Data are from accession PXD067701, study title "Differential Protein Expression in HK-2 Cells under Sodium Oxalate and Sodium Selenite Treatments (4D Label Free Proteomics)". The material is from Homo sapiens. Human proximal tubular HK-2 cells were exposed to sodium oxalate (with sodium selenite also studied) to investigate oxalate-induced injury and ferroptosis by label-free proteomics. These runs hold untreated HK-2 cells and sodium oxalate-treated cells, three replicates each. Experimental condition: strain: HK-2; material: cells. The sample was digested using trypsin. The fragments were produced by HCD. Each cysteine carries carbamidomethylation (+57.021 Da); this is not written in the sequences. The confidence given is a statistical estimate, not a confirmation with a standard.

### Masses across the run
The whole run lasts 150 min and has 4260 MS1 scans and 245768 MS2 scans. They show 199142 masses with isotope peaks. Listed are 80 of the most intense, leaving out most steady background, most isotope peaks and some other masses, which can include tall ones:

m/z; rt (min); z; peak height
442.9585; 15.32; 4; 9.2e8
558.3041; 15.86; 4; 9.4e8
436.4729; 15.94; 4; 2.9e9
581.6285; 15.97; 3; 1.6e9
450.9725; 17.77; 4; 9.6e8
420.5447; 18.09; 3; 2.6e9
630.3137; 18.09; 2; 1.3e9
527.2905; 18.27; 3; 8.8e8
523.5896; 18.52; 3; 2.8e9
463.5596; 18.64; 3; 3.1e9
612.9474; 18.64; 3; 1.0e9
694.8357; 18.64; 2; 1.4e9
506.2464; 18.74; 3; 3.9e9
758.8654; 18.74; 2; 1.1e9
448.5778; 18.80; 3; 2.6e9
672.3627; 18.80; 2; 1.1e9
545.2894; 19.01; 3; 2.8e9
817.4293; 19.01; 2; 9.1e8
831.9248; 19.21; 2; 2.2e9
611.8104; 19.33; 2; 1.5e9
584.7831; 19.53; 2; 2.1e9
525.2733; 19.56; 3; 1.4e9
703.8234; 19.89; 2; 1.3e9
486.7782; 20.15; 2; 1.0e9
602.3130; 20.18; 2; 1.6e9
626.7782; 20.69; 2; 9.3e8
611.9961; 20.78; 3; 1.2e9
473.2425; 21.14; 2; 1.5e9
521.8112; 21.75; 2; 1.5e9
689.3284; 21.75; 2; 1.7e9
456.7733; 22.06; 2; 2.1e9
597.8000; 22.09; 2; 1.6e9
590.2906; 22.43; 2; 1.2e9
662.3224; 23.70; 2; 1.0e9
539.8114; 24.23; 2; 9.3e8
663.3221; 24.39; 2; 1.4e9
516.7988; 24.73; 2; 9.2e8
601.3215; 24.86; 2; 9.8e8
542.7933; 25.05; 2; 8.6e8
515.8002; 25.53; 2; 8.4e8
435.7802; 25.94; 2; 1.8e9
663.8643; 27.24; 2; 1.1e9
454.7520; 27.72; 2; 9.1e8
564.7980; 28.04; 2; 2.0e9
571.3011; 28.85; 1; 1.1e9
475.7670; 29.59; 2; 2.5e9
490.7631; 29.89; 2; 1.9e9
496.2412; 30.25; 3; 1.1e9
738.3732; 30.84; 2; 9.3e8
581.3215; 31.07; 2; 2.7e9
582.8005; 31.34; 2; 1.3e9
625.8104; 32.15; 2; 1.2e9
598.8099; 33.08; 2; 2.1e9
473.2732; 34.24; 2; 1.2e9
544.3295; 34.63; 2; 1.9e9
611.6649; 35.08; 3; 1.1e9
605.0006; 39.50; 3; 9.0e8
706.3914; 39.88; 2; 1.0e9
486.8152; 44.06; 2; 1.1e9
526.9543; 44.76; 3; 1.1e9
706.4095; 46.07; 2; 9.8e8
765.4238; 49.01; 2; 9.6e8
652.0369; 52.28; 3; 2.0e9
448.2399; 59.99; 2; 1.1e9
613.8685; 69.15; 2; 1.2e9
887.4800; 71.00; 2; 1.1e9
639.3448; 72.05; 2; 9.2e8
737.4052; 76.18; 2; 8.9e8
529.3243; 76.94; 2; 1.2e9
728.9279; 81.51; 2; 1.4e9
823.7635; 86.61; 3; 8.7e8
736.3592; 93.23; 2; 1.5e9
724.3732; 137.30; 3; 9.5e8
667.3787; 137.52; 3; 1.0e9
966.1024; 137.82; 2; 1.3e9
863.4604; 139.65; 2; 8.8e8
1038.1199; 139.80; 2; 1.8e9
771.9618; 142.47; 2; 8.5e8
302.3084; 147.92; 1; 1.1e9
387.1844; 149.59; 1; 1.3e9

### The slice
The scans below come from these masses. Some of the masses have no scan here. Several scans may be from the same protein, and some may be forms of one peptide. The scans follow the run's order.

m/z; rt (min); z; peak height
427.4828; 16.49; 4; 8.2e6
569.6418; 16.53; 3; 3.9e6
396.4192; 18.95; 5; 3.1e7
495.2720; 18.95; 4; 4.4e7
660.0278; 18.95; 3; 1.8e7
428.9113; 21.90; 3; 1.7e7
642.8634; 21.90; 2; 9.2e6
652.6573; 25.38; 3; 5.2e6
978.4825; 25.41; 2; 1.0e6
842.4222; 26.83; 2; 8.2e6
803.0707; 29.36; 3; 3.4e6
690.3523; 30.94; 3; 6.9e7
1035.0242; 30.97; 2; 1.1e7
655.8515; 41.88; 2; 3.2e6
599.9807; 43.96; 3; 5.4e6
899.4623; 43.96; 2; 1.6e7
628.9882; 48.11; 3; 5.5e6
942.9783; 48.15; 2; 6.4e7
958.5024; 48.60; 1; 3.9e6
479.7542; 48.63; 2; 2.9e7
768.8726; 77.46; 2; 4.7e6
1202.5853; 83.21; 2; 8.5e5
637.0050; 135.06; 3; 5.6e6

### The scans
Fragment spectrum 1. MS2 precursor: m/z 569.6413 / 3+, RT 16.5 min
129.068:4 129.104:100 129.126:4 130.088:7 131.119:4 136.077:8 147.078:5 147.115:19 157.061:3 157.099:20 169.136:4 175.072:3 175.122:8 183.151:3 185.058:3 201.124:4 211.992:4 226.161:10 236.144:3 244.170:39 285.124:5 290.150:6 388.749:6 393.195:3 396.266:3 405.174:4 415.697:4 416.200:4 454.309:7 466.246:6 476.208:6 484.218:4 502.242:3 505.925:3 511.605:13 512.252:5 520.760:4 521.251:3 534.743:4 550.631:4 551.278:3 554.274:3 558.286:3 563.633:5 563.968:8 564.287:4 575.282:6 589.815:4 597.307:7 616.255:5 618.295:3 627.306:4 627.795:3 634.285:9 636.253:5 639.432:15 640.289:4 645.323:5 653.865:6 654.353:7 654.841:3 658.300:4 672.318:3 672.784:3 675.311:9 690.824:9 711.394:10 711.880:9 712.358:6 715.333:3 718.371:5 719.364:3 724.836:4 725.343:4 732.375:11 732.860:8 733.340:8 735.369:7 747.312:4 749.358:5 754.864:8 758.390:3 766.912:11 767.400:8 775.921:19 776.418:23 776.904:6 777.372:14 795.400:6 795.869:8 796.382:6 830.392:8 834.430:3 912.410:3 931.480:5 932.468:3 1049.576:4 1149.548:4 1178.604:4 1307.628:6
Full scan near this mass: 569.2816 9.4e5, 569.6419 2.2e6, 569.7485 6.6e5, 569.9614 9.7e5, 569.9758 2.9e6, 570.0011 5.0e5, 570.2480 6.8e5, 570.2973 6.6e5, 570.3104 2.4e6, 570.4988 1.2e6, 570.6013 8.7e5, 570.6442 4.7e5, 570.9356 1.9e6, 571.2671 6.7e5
Fragment assignments: y1 (147.115); y2 (244.170); y4 (454.309); y6 (639.432); y7^2+ (388.749); y9 (1049.576); y10^2+ (589.815); y11^2+ (653.865); y12^2+ (711.394); y13^2+ (775.921); y14^3+ (550.631); b2 (157.099); b6 (658.300); b9^2+ (534.743); b11^2+ (627.306); b13^2+ (732.375); y1-NH3 (130.088); y13-H2O^2+ (766.912); y13-NH3^2+ (767.400); b6-H2O (640.289); b11-H2O^2+ (618.295); a2 (129.104); precursor-H2O^3+ (563.633); precursor-NH3^3+ (563.968); internal-GKPL (396.266); y13^2+ iso1 (776.418)
Suggested sequence: GVEDKESWHGKPLPK
Assignment confidence: near certain, 99%

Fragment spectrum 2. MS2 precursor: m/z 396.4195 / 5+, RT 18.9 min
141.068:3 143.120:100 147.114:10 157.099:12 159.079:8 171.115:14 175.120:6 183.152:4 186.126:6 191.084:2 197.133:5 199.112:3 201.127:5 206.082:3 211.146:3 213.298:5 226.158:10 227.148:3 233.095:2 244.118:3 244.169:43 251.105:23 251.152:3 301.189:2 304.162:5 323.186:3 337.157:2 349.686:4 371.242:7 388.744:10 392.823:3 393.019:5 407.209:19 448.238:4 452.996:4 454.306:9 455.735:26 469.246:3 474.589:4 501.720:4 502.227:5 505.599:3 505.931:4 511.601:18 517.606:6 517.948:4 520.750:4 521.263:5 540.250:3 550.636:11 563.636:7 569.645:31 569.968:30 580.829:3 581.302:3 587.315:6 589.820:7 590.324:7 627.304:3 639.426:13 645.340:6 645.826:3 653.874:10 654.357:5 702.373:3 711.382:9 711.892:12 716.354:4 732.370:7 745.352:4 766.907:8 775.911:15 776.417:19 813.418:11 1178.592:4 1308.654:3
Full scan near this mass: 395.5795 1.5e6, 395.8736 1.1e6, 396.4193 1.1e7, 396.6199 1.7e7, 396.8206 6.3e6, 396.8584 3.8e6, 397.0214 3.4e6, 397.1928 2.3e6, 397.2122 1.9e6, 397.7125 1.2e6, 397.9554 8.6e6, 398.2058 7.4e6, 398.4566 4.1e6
Compared with scan 1, the neutral mass is about 271.16 Da heavier. Recurring here: that scan's y4, y6, y7^2+, y10^2+, y11^2+, y12^2+, y13^2+ and y14^3+.
Fragment assignments: y1 (147.114); y2 (244.169); y4 (454.306); y6 (639.426); y7^2+ (388.744); y10^2+ (589.820); y11^2+ (653.874); y12^2+ (711.382); y12^3+ (474.589); y13^2+ (775.911); y13^3+ (517.606); y14^3+ (550.636); y15^3+ (569.645); b2 (171.115); y2-H2O (226.158); y10-H2O^2+ (580.829); y10-NH3^2+ (581.302); y12-H2O^2+ (702.373); y13-H2O^2+ (766.907); a2 (143.120); precursor-H2O^5+ (392.823); precursor-NH3^5+ (393.019); internal-TG-H2O (141.068); internal-GV (157.099); internal-TG (159.079); internal-PL-CO (183.152); internal-GK (186.126); internal-PL (211.146); internal-HGK (323.186); y10^2+ iso1 (590.324); y13^2+ iso1 (776.417)
Suggested sequence: GITGVEDKESWHGKPLPK
Assignment confidence: near certain, 99%

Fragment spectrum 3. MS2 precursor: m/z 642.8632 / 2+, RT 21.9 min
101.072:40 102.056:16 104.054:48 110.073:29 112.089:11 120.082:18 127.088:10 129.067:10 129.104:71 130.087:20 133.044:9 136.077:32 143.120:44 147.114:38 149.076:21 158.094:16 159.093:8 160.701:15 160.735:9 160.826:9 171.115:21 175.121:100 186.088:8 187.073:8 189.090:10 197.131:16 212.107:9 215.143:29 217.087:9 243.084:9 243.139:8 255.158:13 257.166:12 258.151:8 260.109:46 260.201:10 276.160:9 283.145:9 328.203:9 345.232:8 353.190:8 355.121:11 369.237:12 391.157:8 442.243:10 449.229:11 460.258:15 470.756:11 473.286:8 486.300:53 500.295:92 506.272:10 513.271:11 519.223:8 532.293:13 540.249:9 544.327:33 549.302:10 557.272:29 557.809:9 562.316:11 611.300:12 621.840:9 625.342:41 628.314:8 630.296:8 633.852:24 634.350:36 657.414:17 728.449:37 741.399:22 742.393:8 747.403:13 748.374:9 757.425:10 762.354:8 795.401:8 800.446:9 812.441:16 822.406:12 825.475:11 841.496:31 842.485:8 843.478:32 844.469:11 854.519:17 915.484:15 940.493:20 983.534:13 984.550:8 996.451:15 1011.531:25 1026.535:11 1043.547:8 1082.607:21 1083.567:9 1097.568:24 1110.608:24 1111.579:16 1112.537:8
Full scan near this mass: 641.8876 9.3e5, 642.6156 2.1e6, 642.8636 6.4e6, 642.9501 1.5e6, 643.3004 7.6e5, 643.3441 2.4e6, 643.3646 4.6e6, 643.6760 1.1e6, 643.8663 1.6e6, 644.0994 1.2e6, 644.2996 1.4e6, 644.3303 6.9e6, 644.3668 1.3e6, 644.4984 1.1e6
Fragment assignments: y1 (175.121); y3 (345.232); y4 (473.286); y5 (544.327); y6 (657.414); y7 (728.449); y8 (843.478); y9^2+ (500.295); y10^2+ (557.809); b2 (171.115); b4 (442.243); b5 (557.272); b6 (628.314); b7 (741.399); b8 (812.441); b9 (940.493); b9^2+ (470.756); b10 (1011.531); b10^2+ (506.272); b11 (1110.608); y1-NH3 (158.094); y2-NH3 (257.166); y3-NH3 (328.203); y8-H2O (825.475); y10-NH3 (1097.568); y10-NH3^2+ (549.302); b5-NH3 (540.249); b8-NH3 (795.401); a2 (143.120); a3 (258.151); a10 (983.534); a11 (1082.607); precursor-H2O^2+ (633.852); precursor-NH3^2+ (634.350); immonium Q (101.072); immonium R-NH3 (112.089)
Suggested sequence: GIDRDAIAQAVR
Assignment confidence: near certain, 99%

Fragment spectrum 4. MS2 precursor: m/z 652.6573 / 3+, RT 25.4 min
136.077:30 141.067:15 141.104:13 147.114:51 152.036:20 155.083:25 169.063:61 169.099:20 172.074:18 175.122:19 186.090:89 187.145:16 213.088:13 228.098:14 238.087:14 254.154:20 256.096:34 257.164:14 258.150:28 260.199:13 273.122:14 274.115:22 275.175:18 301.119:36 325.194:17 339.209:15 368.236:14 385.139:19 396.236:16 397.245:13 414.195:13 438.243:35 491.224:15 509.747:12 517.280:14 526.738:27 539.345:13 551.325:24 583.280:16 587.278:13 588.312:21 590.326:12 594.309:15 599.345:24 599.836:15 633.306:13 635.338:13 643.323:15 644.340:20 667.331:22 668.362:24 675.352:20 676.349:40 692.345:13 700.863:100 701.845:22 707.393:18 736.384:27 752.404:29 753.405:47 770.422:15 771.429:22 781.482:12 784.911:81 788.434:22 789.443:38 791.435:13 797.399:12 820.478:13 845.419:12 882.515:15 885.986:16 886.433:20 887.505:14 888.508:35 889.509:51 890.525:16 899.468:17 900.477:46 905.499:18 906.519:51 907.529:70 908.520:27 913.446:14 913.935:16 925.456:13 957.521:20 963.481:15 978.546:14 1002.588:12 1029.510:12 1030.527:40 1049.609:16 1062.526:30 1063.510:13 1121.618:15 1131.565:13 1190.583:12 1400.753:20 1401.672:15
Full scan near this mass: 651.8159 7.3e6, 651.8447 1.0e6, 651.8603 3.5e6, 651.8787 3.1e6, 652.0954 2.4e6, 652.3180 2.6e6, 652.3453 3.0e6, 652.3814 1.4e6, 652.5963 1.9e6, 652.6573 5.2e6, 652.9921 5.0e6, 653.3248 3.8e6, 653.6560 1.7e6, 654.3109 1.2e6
Fragment assignments: y1 (147.114); y2 (275.175); y3 (438.243); y4 (551.325); y6 (797.399); y7 (925.456); y8 (1062.526); y9 (1190.583); y11^2+ (700.863); y12^2+ (736.384); y13^2+ (784.911); b2 (186.090); b3 (273.122); y2-H2O (257.164); y2-NH3 (258.150); y9-NH3^2+ (587.278); y10-H2O^2+ (643.323); y11-NH3^2+ (692.345); b2-NH3 (169.063); b3-NH3 (256.096); internal-PLQ (339.209); immonium Y (136.077)
Suggested sequence: GQSDPAPLQHQMDIYQK
Assignment confidence: near certain, 99%

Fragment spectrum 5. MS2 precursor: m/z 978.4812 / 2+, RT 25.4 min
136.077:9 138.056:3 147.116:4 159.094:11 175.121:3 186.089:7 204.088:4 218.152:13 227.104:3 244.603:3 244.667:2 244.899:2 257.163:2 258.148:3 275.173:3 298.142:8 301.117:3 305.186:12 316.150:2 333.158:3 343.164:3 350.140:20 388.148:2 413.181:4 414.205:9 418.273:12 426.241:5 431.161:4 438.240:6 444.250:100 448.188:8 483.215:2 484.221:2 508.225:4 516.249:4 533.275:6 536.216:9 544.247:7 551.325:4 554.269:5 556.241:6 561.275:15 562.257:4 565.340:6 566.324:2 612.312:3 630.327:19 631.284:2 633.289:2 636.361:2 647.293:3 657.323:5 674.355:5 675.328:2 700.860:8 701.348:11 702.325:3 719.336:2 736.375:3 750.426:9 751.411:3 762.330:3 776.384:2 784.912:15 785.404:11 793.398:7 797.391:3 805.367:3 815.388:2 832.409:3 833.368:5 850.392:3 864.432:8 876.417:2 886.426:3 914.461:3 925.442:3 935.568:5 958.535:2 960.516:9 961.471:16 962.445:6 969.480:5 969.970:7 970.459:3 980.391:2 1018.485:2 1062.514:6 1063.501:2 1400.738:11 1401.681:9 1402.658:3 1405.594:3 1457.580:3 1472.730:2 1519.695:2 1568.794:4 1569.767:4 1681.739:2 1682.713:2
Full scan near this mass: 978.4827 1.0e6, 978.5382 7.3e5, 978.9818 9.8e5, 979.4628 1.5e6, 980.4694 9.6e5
The same neutral mass as scan 4, in a different charge state and at about the same time. Shared peaks include scan 4's y3, y4, y6, y7, y8, y11^2+, y12^2+ and y13^2+.
Fragment assignments: y1 (147.116); y2 (275.173); y3 (438.240); y4 (551.325); y6 (797.391); y7 (925.442); y8 (1062.514); y11^2+ (700.860); y12^2+ (736.375); y13 (1568.794); y13^2+ (784.912); b2 (186.089); b4 (388.148); b6 (556.241); b10^2+ (516.249); b13 (1405.594); b15 (1681.739); y2-H2O (257.163); y2-NH3 (258.148); y13-NH3^2+ (776.384); b9-H2O (876.417); precursor-H2O^2+ (969.480); precursor-NH3^2+ (969.970); immonium Y (136.077)
Suggested sequence: GQSDPAPLQHQMDIYQK
Assignment confidence: near certain, 99%

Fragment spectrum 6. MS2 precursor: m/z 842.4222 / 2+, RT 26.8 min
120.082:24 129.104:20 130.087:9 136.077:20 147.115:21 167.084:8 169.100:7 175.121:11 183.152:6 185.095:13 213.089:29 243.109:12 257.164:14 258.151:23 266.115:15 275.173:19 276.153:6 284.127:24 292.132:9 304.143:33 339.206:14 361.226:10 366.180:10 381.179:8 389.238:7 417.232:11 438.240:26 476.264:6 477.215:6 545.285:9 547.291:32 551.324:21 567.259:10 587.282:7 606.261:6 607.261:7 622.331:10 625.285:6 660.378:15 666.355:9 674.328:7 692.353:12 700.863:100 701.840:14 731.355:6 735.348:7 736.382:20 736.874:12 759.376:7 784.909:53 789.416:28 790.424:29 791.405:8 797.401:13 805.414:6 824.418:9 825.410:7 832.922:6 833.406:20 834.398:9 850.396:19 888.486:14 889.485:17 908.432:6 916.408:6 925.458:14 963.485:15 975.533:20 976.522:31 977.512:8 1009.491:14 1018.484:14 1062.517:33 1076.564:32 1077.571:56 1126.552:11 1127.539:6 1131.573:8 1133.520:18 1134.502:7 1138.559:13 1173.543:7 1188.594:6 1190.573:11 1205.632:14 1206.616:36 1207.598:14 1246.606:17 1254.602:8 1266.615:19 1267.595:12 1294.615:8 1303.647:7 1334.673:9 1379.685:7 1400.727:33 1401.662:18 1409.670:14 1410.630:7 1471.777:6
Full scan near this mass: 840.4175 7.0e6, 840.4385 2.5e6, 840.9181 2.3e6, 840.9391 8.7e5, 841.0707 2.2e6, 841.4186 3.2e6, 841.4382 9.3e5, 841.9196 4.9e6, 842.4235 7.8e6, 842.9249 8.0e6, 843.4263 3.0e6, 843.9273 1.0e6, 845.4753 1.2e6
Against scan 5, this peptide measures about 272.12 Da lighter. Shared peaks include that scan's y3, y4, y6, y7, y8, y11^2+, y12^2+ and y13^2+. Moved by the same mass: that scan's b6 to 284.127 (b3 here).
Fragment assignments: y1 (147.115); y2 (275.173); y3 (438.240); y4 (551.324); y5 (666.355); y6 (797.401); y7 (925.458); y8 (1062.517); y9 (1190.573); y10 (1303.647); y11 (1400.727); y11^2+ (700.863); y12 (1471.777); y12^2+ (736.382); y13^2+ (784.909); b2 (213.089); b3 (284.127); b4 (381.179); b6 (622.331); b7 (759.376); b9 (1018.484); b10 (1133.520); b10^2+ (567.259); b11 (1246.606); b12 (1409.670); y1-H2O (129.104); y1-NH3 (130.087); y2-H2O (257.164); y2-NH3 (258.151); y7-NH3 (908.432); y9-NH3 (1173.543); y9-NH3^2+ (587.282); y11-NH3^2+ (692.353); b3-H2O (266.115); b5-H2O (476.264); a2 (185.095); precursor-H2O^2+ (833.406); internal-PA (169.100); internal-YQ (292.132); internal-PLQ (339.206); immonium Y (136.077)
Suggested sequence: DPAPLQHQMDIYQK
Assignment confidence: near certain, 99%

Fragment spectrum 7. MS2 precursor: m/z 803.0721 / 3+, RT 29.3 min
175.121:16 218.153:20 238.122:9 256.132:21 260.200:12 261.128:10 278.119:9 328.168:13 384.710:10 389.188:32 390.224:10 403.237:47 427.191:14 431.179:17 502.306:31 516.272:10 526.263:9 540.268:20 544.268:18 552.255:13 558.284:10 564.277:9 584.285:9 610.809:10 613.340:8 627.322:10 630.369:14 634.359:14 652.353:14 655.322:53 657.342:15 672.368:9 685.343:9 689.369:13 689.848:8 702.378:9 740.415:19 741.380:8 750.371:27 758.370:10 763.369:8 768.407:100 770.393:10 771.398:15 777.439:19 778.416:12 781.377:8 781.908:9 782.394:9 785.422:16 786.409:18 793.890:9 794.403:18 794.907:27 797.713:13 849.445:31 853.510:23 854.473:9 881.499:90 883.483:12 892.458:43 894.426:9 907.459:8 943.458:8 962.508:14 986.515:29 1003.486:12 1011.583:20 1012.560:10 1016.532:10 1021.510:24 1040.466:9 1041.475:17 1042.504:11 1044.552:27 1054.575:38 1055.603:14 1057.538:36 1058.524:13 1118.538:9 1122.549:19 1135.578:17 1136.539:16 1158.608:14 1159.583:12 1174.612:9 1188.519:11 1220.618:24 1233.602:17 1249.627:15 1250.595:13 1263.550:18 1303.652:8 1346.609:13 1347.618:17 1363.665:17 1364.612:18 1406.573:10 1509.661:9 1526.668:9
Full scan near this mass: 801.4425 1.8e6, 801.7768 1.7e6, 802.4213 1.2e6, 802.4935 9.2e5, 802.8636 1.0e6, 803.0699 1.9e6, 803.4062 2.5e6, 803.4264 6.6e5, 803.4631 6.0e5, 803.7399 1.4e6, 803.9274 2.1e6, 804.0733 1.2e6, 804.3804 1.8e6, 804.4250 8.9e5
Fragment assignments: y2 (218.153); y4 (403.237); y5 (502.306); y6 (630.369); y7 (777.439); y8 (892.458); y9 (1021.510); y12 (1363.665); b5 (584.285); b6 (655.322); b6^2+ (328.168); b7 (768.407); b7^2+ (384.710); b8 (881.499); b9 (1044.552); b10 (1158.608); b13^2+ (758.370); y6-NH3 (613.340); y9-H2O (1003.486); y10-NH3 (1118.538); y12-NH3 (1346.609); y13-NH3 (1509.661); b12-NH3^2+ (685.343); b20-NH3^2+ (1122.549); a7 (740.415); y12-NH3 iso1 (1347.618)
Suggested sequence: SRPENAIIYNNNEDFQVGQAK
Assignment confidence: near certain, 99%

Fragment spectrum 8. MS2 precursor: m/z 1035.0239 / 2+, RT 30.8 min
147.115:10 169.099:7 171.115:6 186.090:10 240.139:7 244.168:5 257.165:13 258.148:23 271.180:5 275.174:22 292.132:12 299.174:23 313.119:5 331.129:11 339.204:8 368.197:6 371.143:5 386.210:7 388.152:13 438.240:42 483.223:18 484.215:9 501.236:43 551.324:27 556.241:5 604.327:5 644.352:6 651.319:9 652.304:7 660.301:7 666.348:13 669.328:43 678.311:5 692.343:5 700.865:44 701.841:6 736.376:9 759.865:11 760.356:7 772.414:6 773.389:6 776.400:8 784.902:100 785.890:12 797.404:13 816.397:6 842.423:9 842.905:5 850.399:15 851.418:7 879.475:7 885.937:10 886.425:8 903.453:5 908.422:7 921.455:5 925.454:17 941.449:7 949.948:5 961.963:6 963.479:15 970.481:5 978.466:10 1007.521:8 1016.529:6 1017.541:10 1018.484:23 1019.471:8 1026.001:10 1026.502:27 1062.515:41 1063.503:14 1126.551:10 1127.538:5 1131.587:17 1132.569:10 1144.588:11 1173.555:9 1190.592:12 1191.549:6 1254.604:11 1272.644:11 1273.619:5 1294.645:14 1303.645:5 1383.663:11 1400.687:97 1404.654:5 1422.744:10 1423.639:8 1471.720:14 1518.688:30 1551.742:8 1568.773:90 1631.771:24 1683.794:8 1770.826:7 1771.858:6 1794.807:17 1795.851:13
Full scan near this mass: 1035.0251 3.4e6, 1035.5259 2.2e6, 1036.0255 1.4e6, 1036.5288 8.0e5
Compared with scan 4, the neutral mass is about 113.08 Da heavier. Recurring here: scan 4's y4, y6, y7, y8, y9, y11^2+, y12^2+ and y13^2+. Moved by the same mass: that scan's b2 to 299.174 (b3 here), b3 to 386.210 (b4 here).
Fragment assignments: y1 (147.115); y2 (275.174); y3 (438.240); y4 (551.324); y5 (666.348); y6 (797.404); y7 (925.454); y8 (1062.515); y9 (1190.592); y10 (1303.645); y11 (1400.687); y11^2+ (700.865); y12 (1471.720); y12^2+ (736.376); y13 (1568.773); y13^2+ (784.902); y14 (1683.794); y14^2+ (842.423); y15 (1770.826); y15^2+ (885.937); y16^2+ (949.948); y17^2+ (978.466); b2 (171.115); b3 (299.174); b4 (386.210); b5 (501.236); b7 (669.328); b9 (879.475); b10 (1007.521); b11 (1144.588); b12 (1272.644); b14 (1518.688); b14^2+ (759.865); b15 (1631.771); b15^2+ (816.397); b17^2+ (961.963); y2-H2O (257.165); y2-NH3 (258.148); y7-NH3 (908.422); y9-NH3 (1173.555); y11-NH3 (1383.663); y11-NH3^2+ (692.343); y13-NH3 (1551.742); y13-NH3^2+ (776.400); y16-NH3^2+ (941.449); b4-H2O (368.197); b5-H2O (483.223); b5-NH3 (484.215); b7-H2O (651.319); b7-NH3 (652.304); b11-H2O (1126.551); b11-NH3 (1127.538); b12-H2O (1254.604); a3 (271.180); precursor-H2O^2+ (1026.001); precursor-NH3^2+ (1026.502); internal-PA (169.099); internal-GQ (186.090); internal-YQ (292.132); internal-QSD-H2O (313.119); internal-QSD (331.129); internal-PLQ (339.204); internal-GQSD (388.152); internal-PLQHQ (604.327)
Suggested sequence: LGQSDPAPLQHQMDIYQK
Assignment confidence: near certain, 99%

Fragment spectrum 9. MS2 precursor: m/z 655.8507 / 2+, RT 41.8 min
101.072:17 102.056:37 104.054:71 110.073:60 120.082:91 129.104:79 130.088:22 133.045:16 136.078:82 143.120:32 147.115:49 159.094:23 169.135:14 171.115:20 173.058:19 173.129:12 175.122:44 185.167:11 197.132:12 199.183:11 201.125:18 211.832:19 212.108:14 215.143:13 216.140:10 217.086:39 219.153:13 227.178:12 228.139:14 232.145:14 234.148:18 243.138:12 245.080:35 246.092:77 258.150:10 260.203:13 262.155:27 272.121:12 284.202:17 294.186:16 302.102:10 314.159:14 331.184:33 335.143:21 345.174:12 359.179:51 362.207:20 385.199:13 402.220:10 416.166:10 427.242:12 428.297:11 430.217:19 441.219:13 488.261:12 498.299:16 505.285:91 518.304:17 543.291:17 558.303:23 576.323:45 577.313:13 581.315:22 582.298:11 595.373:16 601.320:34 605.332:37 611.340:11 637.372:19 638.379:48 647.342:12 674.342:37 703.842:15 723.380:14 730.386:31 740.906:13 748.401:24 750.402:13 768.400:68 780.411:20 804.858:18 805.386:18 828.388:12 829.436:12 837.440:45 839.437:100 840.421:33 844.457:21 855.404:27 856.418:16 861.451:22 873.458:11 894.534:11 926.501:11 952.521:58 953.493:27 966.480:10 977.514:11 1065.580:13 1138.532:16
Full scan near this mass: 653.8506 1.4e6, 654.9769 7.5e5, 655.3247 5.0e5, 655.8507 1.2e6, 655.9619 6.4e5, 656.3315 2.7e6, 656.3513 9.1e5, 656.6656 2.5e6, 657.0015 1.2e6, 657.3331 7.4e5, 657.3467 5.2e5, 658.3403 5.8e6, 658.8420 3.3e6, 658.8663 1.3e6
Fragment assignments: y1 (147.115); y2 (234.148); y3 (362.207); y5 (518.304); y6 (605.332); y7 (768.400); y8 (839.437); y9 (952.521); b3 (246.092); b4 (359.179); y1-H2O (129.104); y1-NH3 (130.088); y2-H2O (216.140); a4 (331.184); precursor-NH3^2+ (647.342); immonium Q (101.072); immonium M (104.054); immonium Y (136.078)
Suggested sequence: GGMLLAYSGVQSK
Assignment confidence: near certain, 99%

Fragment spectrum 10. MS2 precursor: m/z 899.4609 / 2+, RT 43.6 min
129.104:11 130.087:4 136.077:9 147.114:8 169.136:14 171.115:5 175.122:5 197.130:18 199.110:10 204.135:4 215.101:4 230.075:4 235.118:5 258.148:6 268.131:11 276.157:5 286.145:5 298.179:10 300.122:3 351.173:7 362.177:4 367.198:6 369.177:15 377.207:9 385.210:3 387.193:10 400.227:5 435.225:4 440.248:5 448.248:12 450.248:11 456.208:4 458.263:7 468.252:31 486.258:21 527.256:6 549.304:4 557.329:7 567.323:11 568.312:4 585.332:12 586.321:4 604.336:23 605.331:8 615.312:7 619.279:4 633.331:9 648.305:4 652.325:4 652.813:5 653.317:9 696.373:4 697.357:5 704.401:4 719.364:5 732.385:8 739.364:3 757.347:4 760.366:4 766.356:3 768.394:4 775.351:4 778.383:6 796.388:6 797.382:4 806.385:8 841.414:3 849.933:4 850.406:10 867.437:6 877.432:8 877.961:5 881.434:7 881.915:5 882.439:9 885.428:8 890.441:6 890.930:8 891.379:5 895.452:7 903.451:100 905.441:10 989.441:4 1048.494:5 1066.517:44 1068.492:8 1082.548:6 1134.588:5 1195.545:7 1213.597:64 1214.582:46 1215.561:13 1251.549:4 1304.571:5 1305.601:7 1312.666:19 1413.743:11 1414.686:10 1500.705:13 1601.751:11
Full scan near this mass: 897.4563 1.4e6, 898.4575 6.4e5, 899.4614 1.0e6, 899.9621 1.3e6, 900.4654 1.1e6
Fragment assignments: y1 (147.114); y2 (276.157); y3 (377.207); y4 (448.248); y6 (604.336); y7 (719.364); y8 (806.385); y9 (903.451); y10 (1066.517); y11 (1213.597); y12 (1312.666); y14 (1500.705); y15 (1601.751); y16^2+ (849.933); b2 (197.130); b3 (298.179); b4 (385.210); b5 (486.258); b6 (585.332); b7 (732.385); b8 (895.452); y1-H2O (129.104); y1-NH3 (130.087); y2-H2O (258.148); y6-H2O (586.321); y9-H2O (885.428); y10-H2O (1048.494); y12-NH3^2+ (648.305); y16-NH3^2+ (841.414); b4-H2O (367.198); b5-H2O (468.252); b6-H2O (567.323); a2 (169.136); a5 (458.263); a7 (704.401); precursor-H2O^2+ (890.441); precursor-NH3^2+ (890.930); internal-VA (171.115); internal-PT (199.110); internal-PTS-H2O (268.131); internal-PTS (286.145); internal-PSD (300.122); internal-PTST (387.193); internal-STVF (435.225); internal-PTSTVF (633.331); immonium Y (136.077)
Suggested sequence: VPTSTVFYPSDGVATEK
Assignment confidence: near certain, 99%

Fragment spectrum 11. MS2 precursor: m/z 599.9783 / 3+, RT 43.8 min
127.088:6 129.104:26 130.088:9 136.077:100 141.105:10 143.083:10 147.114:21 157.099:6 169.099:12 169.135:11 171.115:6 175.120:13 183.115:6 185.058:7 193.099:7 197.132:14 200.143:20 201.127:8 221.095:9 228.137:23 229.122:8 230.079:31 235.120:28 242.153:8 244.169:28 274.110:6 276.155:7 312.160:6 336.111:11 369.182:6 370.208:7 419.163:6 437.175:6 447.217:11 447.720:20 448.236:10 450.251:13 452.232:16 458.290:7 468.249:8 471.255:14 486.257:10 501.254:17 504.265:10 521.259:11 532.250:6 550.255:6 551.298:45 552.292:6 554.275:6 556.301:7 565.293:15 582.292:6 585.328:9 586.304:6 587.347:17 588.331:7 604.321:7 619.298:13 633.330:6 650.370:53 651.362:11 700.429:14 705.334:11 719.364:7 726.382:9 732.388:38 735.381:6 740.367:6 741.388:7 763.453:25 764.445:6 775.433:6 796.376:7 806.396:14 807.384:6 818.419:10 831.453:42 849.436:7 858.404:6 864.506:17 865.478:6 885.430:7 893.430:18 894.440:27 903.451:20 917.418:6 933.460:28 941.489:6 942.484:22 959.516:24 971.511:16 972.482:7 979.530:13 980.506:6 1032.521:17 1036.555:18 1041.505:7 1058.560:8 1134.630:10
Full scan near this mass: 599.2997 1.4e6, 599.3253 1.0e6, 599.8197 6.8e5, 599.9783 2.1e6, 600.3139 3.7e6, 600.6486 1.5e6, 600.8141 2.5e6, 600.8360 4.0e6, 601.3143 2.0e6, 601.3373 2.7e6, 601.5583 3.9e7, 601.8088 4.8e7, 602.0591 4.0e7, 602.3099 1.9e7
Same neutral mass as scan 10, at another charge and at about the same time. Shared peaks include scan 10's b6, b7, y1, y2, y4, y7, y8 and y9.
Fragment assignments: y1 (147.114); y2 (276.155); y4 (448.236); y6 (604.321); y7 (719.364); y8 (806.396); y9 (903.451); y9^2+ (452.232); b2 (197.132); b5 (486.257); b6 (585.328); b7 (732.388); y1-H2O (129.104); y1-NH3 (130.088); y9-H2O (885.430); b5-H2O (468.249); a2 (169.135); internal-GVA (228.137); internal-PTSTVF (633.330); immonium Y (136.077)
Suggested sequence: VPTSTVFYPSDGVATEK
Assignment confidence: near certain, 99%

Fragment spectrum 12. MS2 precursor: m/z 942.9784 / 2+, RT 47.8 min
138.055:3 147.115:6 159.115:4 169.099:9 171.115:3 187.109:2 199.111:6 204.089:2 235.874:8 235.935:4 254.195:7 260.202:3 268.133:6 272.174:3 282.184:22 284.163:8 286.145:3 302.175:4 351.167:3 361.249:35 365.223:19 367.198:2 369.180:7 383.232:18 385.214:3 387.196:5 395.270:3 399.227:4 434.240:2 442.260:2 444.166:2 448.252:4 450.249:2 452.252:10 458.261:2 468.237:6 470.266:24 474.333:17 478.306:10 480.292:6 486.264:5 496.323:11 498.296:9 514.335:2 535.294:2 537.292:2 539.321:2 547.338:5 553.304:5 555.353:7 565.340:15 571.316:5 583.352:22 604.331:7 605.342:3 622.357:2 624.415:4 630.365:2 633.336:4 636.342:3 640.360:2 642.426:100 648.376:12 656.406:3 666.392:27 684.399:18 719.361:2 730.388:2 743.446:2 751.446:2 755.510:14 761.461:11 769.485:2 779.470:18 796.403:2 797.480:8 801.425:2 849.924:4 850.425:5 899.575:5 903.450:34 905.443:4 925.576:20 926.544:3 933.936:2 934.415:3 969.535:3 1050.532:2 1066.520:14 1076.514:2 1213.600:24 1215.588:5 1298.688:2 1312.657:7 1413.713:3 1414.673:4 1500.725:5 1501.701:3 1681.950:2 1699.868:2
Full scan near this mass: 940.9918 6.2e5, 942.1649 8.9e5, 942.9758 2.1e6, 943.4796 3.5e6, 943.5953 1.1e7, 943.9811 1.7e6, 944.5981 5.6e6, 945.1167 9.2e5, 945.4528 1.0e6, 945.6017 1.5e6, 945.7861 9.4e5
Compared with scan 11, the neutral mass is about 87.03 Da heavier. Recurring here: that scan's y1, y6, y7 and y9. Moved by the same mass: scan 11's b2 to 284.163 (b3 here).
Fragment assignments: y1 (147.115); y4 (448.252); y6 (604.331); y7 (719.361); y9 (903.450); y10 (1066.520); y11 (1213.600); y12 (1312.657); y13 (1413.713); y14 (1500.725); y16^2+ (849.924); b2 (187.109); b3 (284.163); b4 (385.214); b2-H2O (169.099); b4-H2O (367.198); b8-H2O (801.425); a2 (159.115); y16^2+ iso1 (850.425)
Suggested sequence: SVPTSTVFYPSDGVATEK
Assignment confidence: very likely, 90%

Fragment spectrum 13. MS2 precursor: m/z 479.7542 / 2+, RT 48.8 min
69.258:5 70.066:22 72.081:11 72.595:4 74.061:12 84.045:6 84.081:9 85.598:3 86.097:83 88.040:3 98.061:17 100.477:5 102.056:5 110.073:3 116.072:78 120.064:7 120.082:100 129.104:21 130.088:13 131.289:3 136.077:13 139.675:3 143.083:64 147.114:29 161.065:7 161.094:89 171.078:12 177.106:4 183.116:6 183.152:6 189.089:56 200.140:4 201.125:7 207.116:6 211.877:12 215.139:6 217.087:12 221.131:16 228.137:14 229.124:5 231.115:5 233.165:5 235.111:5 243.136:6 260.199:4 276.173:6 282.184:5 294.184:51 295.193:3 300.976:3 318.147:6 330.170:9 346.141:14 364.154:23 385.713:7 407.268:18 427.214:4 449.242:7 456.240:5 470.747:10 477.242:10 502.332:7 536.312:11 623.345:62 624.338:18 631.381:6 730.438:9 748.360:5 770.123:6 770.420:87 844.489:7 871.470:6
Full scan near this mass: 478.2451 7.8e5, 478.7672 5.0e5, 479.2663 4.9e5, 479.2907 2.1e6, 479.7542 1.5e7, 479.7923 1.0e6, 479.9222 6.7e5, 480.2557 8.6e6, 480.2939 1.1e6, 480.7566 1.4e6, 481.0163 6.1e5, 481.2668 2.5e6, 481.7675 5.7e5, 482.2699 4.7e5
Fragment assignments: y1 (147.114); y2 (294.184); y3 (407.268); y4 (536.312); y5 (623.345); y6 (770.420); y6^2+ (385.713); y7 (871.470); b2 (189.089); y1-H2O (129.104); y1-NH3 (130.088); y2-H2O (276.173); b2-H2O (171.078); b3-H2O (318.147); a2 (161.094); precursor-H2O^2+ (470.747); internal-FS-CO (207.116); internal-EI-CO (215.139); internal-FS (235.111); internal-EI (243.136); internal-SEI (330.170); internal-FSE-H2O (346.141); internal-FSE (364.154); immonium T (74.061); immonium E-H2O (84.045); immonium K-NH3 (84.081); immonium L/I (86.097); immonium E (102.056); immonium F (120.082)
Suggested sequence: STFSEIFK
Assignment confidence: near certain, 99%

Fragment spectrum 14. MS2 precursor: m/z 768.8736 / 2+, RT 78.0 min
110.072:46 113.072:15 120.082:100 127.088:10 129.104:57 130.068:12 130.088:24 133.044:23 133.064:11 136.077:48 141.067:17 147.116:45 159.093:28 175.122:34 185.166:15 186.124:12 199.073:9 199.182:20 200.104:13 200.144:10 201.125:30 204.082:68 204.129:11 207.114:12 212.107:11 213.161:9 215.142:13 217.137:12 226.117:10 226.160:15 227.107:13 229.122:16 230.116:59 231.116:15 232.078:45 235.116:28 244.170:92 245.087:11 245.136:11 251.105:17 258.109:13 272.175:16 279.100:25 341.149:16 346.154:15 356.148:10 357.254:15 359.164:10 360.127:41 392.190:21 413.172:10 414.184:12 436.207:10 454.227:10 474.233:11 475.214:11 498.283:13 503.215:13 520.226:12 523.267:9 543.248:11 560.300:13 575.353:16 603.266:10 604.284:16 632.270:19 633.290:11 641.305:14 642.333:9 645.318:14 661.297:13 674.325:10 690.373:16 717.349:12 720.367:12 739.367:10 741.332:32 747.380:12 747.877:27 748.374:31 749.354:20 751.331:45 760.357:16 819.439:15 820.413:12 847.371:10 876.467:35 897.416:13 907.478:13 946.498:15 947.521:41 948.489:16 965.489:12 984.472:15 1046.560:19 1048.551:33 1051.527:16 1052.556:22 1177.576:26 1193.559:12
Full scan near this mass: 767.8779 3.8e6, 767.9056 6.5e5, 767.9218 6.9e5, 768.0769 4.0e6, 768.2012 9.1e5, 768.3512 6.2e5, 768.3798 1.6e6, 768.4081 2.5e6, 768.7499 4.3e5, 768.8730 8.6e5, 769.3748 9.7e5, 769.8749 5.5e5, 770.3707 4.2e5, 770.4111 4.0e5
Fragment assignments: y2 (244.170); y3 (357.254); y5 (575.353); y6 (690.373); y7 (876.467); y9 (1048.551); y10 (1177.576); b2 (232.078); b3 (360.127); y1-H2O (129.104); y1-NH3 (130.088); a1 (133.044); a2 (204.082); precursor-NH3^2+ (760.357); immonium F (120.082); immonium W (159.093)
Suggested sequence: CAQETAWDFALPK
Assignment confidence: near certain, 99%

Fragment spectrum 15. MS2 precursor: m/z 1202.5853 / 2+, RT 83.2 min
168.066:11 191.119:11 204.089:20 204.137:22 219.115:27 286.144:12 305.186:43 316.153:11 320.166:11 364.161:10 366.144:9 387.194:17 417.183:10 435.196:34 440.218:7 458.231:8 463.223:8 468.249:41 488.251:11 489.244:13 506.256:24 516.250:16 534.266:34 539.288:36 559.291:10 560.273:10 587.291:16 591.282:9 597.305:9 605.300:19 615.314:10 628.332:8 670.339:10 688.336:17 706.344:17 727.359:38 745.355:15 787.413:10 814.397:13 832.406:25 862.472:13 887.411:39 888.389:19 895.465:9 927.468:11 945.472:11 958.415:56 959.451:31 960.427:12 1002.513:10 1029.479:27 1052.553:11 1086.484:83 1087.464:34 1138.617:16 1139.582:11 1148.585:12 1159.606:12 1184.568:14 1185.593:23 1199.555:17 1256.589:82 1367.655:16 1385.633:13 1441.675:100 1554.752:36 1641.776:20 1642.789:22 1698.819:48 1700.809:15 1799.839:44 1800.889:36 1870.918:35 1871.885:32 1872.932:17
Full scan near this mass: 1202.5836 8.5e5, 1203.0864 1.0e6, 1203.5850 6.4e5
Fragment assignments: y2 (204.137); y3 (305.186); y4 (468.249); y5 (539.288); y6 (670.339); y7 (727.359); y9 (958.415); y10 (1029.479); y11 (1086.484); y12 (1199.555); y13 (1256.589); y15 (1441.675); y16 (1554.752); y17 (1641.776); y18 (1698.819); y19 (1799.839); y20 (1870.918); b2 (219.115); b3 (320.166); b4 (435.196); b5 (534.266); b6 (605.300); b7 (706.344); b12 (1148.585); y12-H2O^2+ (591.282); b4-H2O (417.183); b5-H2O (516.250); b6-H2O (587.291); b7-H2O (688.336); b8-H2O (745.355); b9-H2O (832.406); b10-H2O (945.472); b11-H2O (1002.513); a2 (191.119); internal-DVA (286.144); internal-TDV (316.153); internal-TDVA (387.194); internal-FTDV (463.223); y17 iso1 (1642.789)
Suggested sequence: AFTDVATGSLGQGLGAACGMAYTGK
Assignment confidence: near certain, 99%

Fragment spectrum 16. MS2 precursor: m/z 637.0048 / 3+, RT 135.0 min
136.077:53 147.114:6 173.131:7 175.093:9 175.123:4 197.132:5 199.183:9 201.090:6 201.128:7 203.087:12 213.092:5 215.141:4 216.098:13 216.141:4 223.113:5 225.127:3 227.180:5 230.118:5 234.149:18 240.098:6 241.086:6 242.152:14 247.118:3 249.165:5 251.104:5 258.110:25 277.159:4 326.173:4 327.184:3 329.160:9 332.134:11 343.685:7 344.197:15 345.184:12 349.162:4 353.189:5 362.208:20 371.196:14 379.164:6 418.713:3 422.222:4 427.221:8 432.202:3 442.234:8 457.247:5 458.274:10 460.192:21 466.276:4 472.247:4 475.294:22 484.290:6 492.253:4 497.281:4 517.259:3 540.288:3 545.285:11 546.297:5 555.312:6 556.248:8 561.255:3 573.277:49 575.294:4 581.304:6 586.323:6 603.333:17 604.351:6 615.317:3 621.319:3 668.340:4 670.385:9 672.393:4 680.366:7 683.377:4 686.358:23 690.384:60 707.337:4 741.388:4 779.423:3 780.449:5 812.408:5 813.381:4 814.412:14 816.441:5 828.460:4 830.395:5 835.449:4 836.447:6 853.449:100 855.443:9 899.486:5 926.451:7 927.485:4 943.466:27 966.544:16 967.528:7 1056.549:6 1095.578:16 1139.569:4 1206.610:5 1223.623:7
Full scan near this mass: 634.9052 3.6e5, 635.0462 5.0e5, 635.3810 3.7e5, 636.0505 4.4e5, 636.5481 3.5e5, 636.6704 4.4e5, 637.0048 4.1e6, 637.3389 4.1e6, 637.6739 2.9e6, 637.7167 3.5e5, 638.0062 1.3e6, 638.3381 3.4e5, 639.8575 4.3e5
Fragment assignments: y1 (147.114); y2 (234.149); y3 (362.208); y4 (475.294); y6 (690.384); y7 (853.449); y7^2+ (427.221); y8 (966.544); y9 (1095.578); y10 (1223.623); b2 (203.087); b3 (332.134); b4 (460.192); b5 (573.277); b6 (686.358); b7 (814.412); b8 (943.466); b9 (1056.549); y3-H2O (344.197); y3-NH3 (345.184); y4-NH3 (458.274); y5-NH3 (586.323); y7-H2O (835.449); y7-NH3^2+ (418.713); y10-NH3 (1206.610); b5-NH3 (556.248); b6-H2O (668.340); b8-NH3 (926.451); a2 (175.093); internal-AE (201.090); internal-SQ (216.098); internal-EQ-CO (230.118); internal-EQ-H2O (240.098); internal-QI (242.152); internal-YS (251.104); internal-EQ (258.110); internal-IY (277.159); internal-EQI (371.196); internal-YSQ (379.164); internal-AEQI (442.234); internal-SQIQ (457.247); internal-IYSQ (492.253); immonium Y (136.077)
Suggested sequence: MAEQIIQEIYSQIQSK
Assignment confidence: near certain, 99%

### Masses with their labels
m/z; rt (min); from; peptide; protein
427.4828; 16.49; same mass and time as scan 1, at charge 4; GVEDKESWHGKPLPK; TKT
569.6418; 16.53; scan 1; GVEDKESWHGKPLPK; TKT
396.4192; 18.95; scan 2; GITGVEDKESWHGKPLPK; TKT
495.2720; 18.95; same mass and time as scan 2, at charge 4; GITGVEDKESWHGKPLPK; TKT
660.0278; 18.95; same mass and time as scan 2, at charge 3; GITGVEDKESWHGKPLPK; TKT
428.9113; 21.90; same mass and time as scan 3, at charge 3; GIDRDAIAQAVR; TKT
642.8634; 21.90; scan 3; GIDRDAIAQAVR; TKT
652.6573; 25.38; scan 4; GQSDPAPLQHQMDIYQK; TKT
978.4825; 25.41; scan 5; GQSDPAPLQHQMDIYQK; TKT
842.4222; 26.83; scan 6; DPAPLQHQMDIYQK; TKT
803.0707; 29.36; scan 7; SRPENAIIYNNNEDFQVGQAK; TKT
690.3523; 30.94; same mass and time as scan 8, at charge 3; LGQSDPAPLQHQMDIYQK; TKT
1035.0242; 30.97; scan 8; LGQSDPAPLQHQMDIYQK; TKT
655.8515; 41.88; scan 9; GGMLLAYSGVQSK; MICU1
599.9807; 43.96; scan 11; VPTSTVFYPSDGVATEK; TKT
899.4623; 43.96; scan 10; VPTSTVFYPSDGVATEK; TKT
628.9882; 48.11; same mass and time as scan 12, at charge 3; SVPTSTVFYPSDGVATEK; TKT
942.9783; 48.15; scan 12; SVPTSTVFYPSDGVATEK; TKT
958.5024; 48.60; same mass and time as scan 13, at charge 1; STFSEIFK; TKT
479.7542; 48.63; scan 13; STFSEIFK; TKT
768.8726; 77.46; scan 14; CAQETAWDFALPK; MICU1
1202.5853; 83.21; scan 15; AFTDVATGSLGQGLGAACGMAYTGK; TKT
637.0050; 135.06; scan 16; MAEQIIQEIYSQIQSK; TKT

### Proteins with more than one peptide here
- Scans 1, 2, 3, 4, 5, 6, 7, 8, 10, 11, 12, 13, 15 and 16: 12 peptides of Transketolase (TKT, P29401). These scans cover residues 116-140, 187-204, 247-264, 266-281, 345-352, 439-456, 473-493 and 606-617 of its 623 residues.
- Scans 9 and 14: 2 peptides of Calcium uptake protein 1, mitochondrial (MICU1, Q9BPX6). These scans cover residues 328-340 and 463-475 of its 476 residues.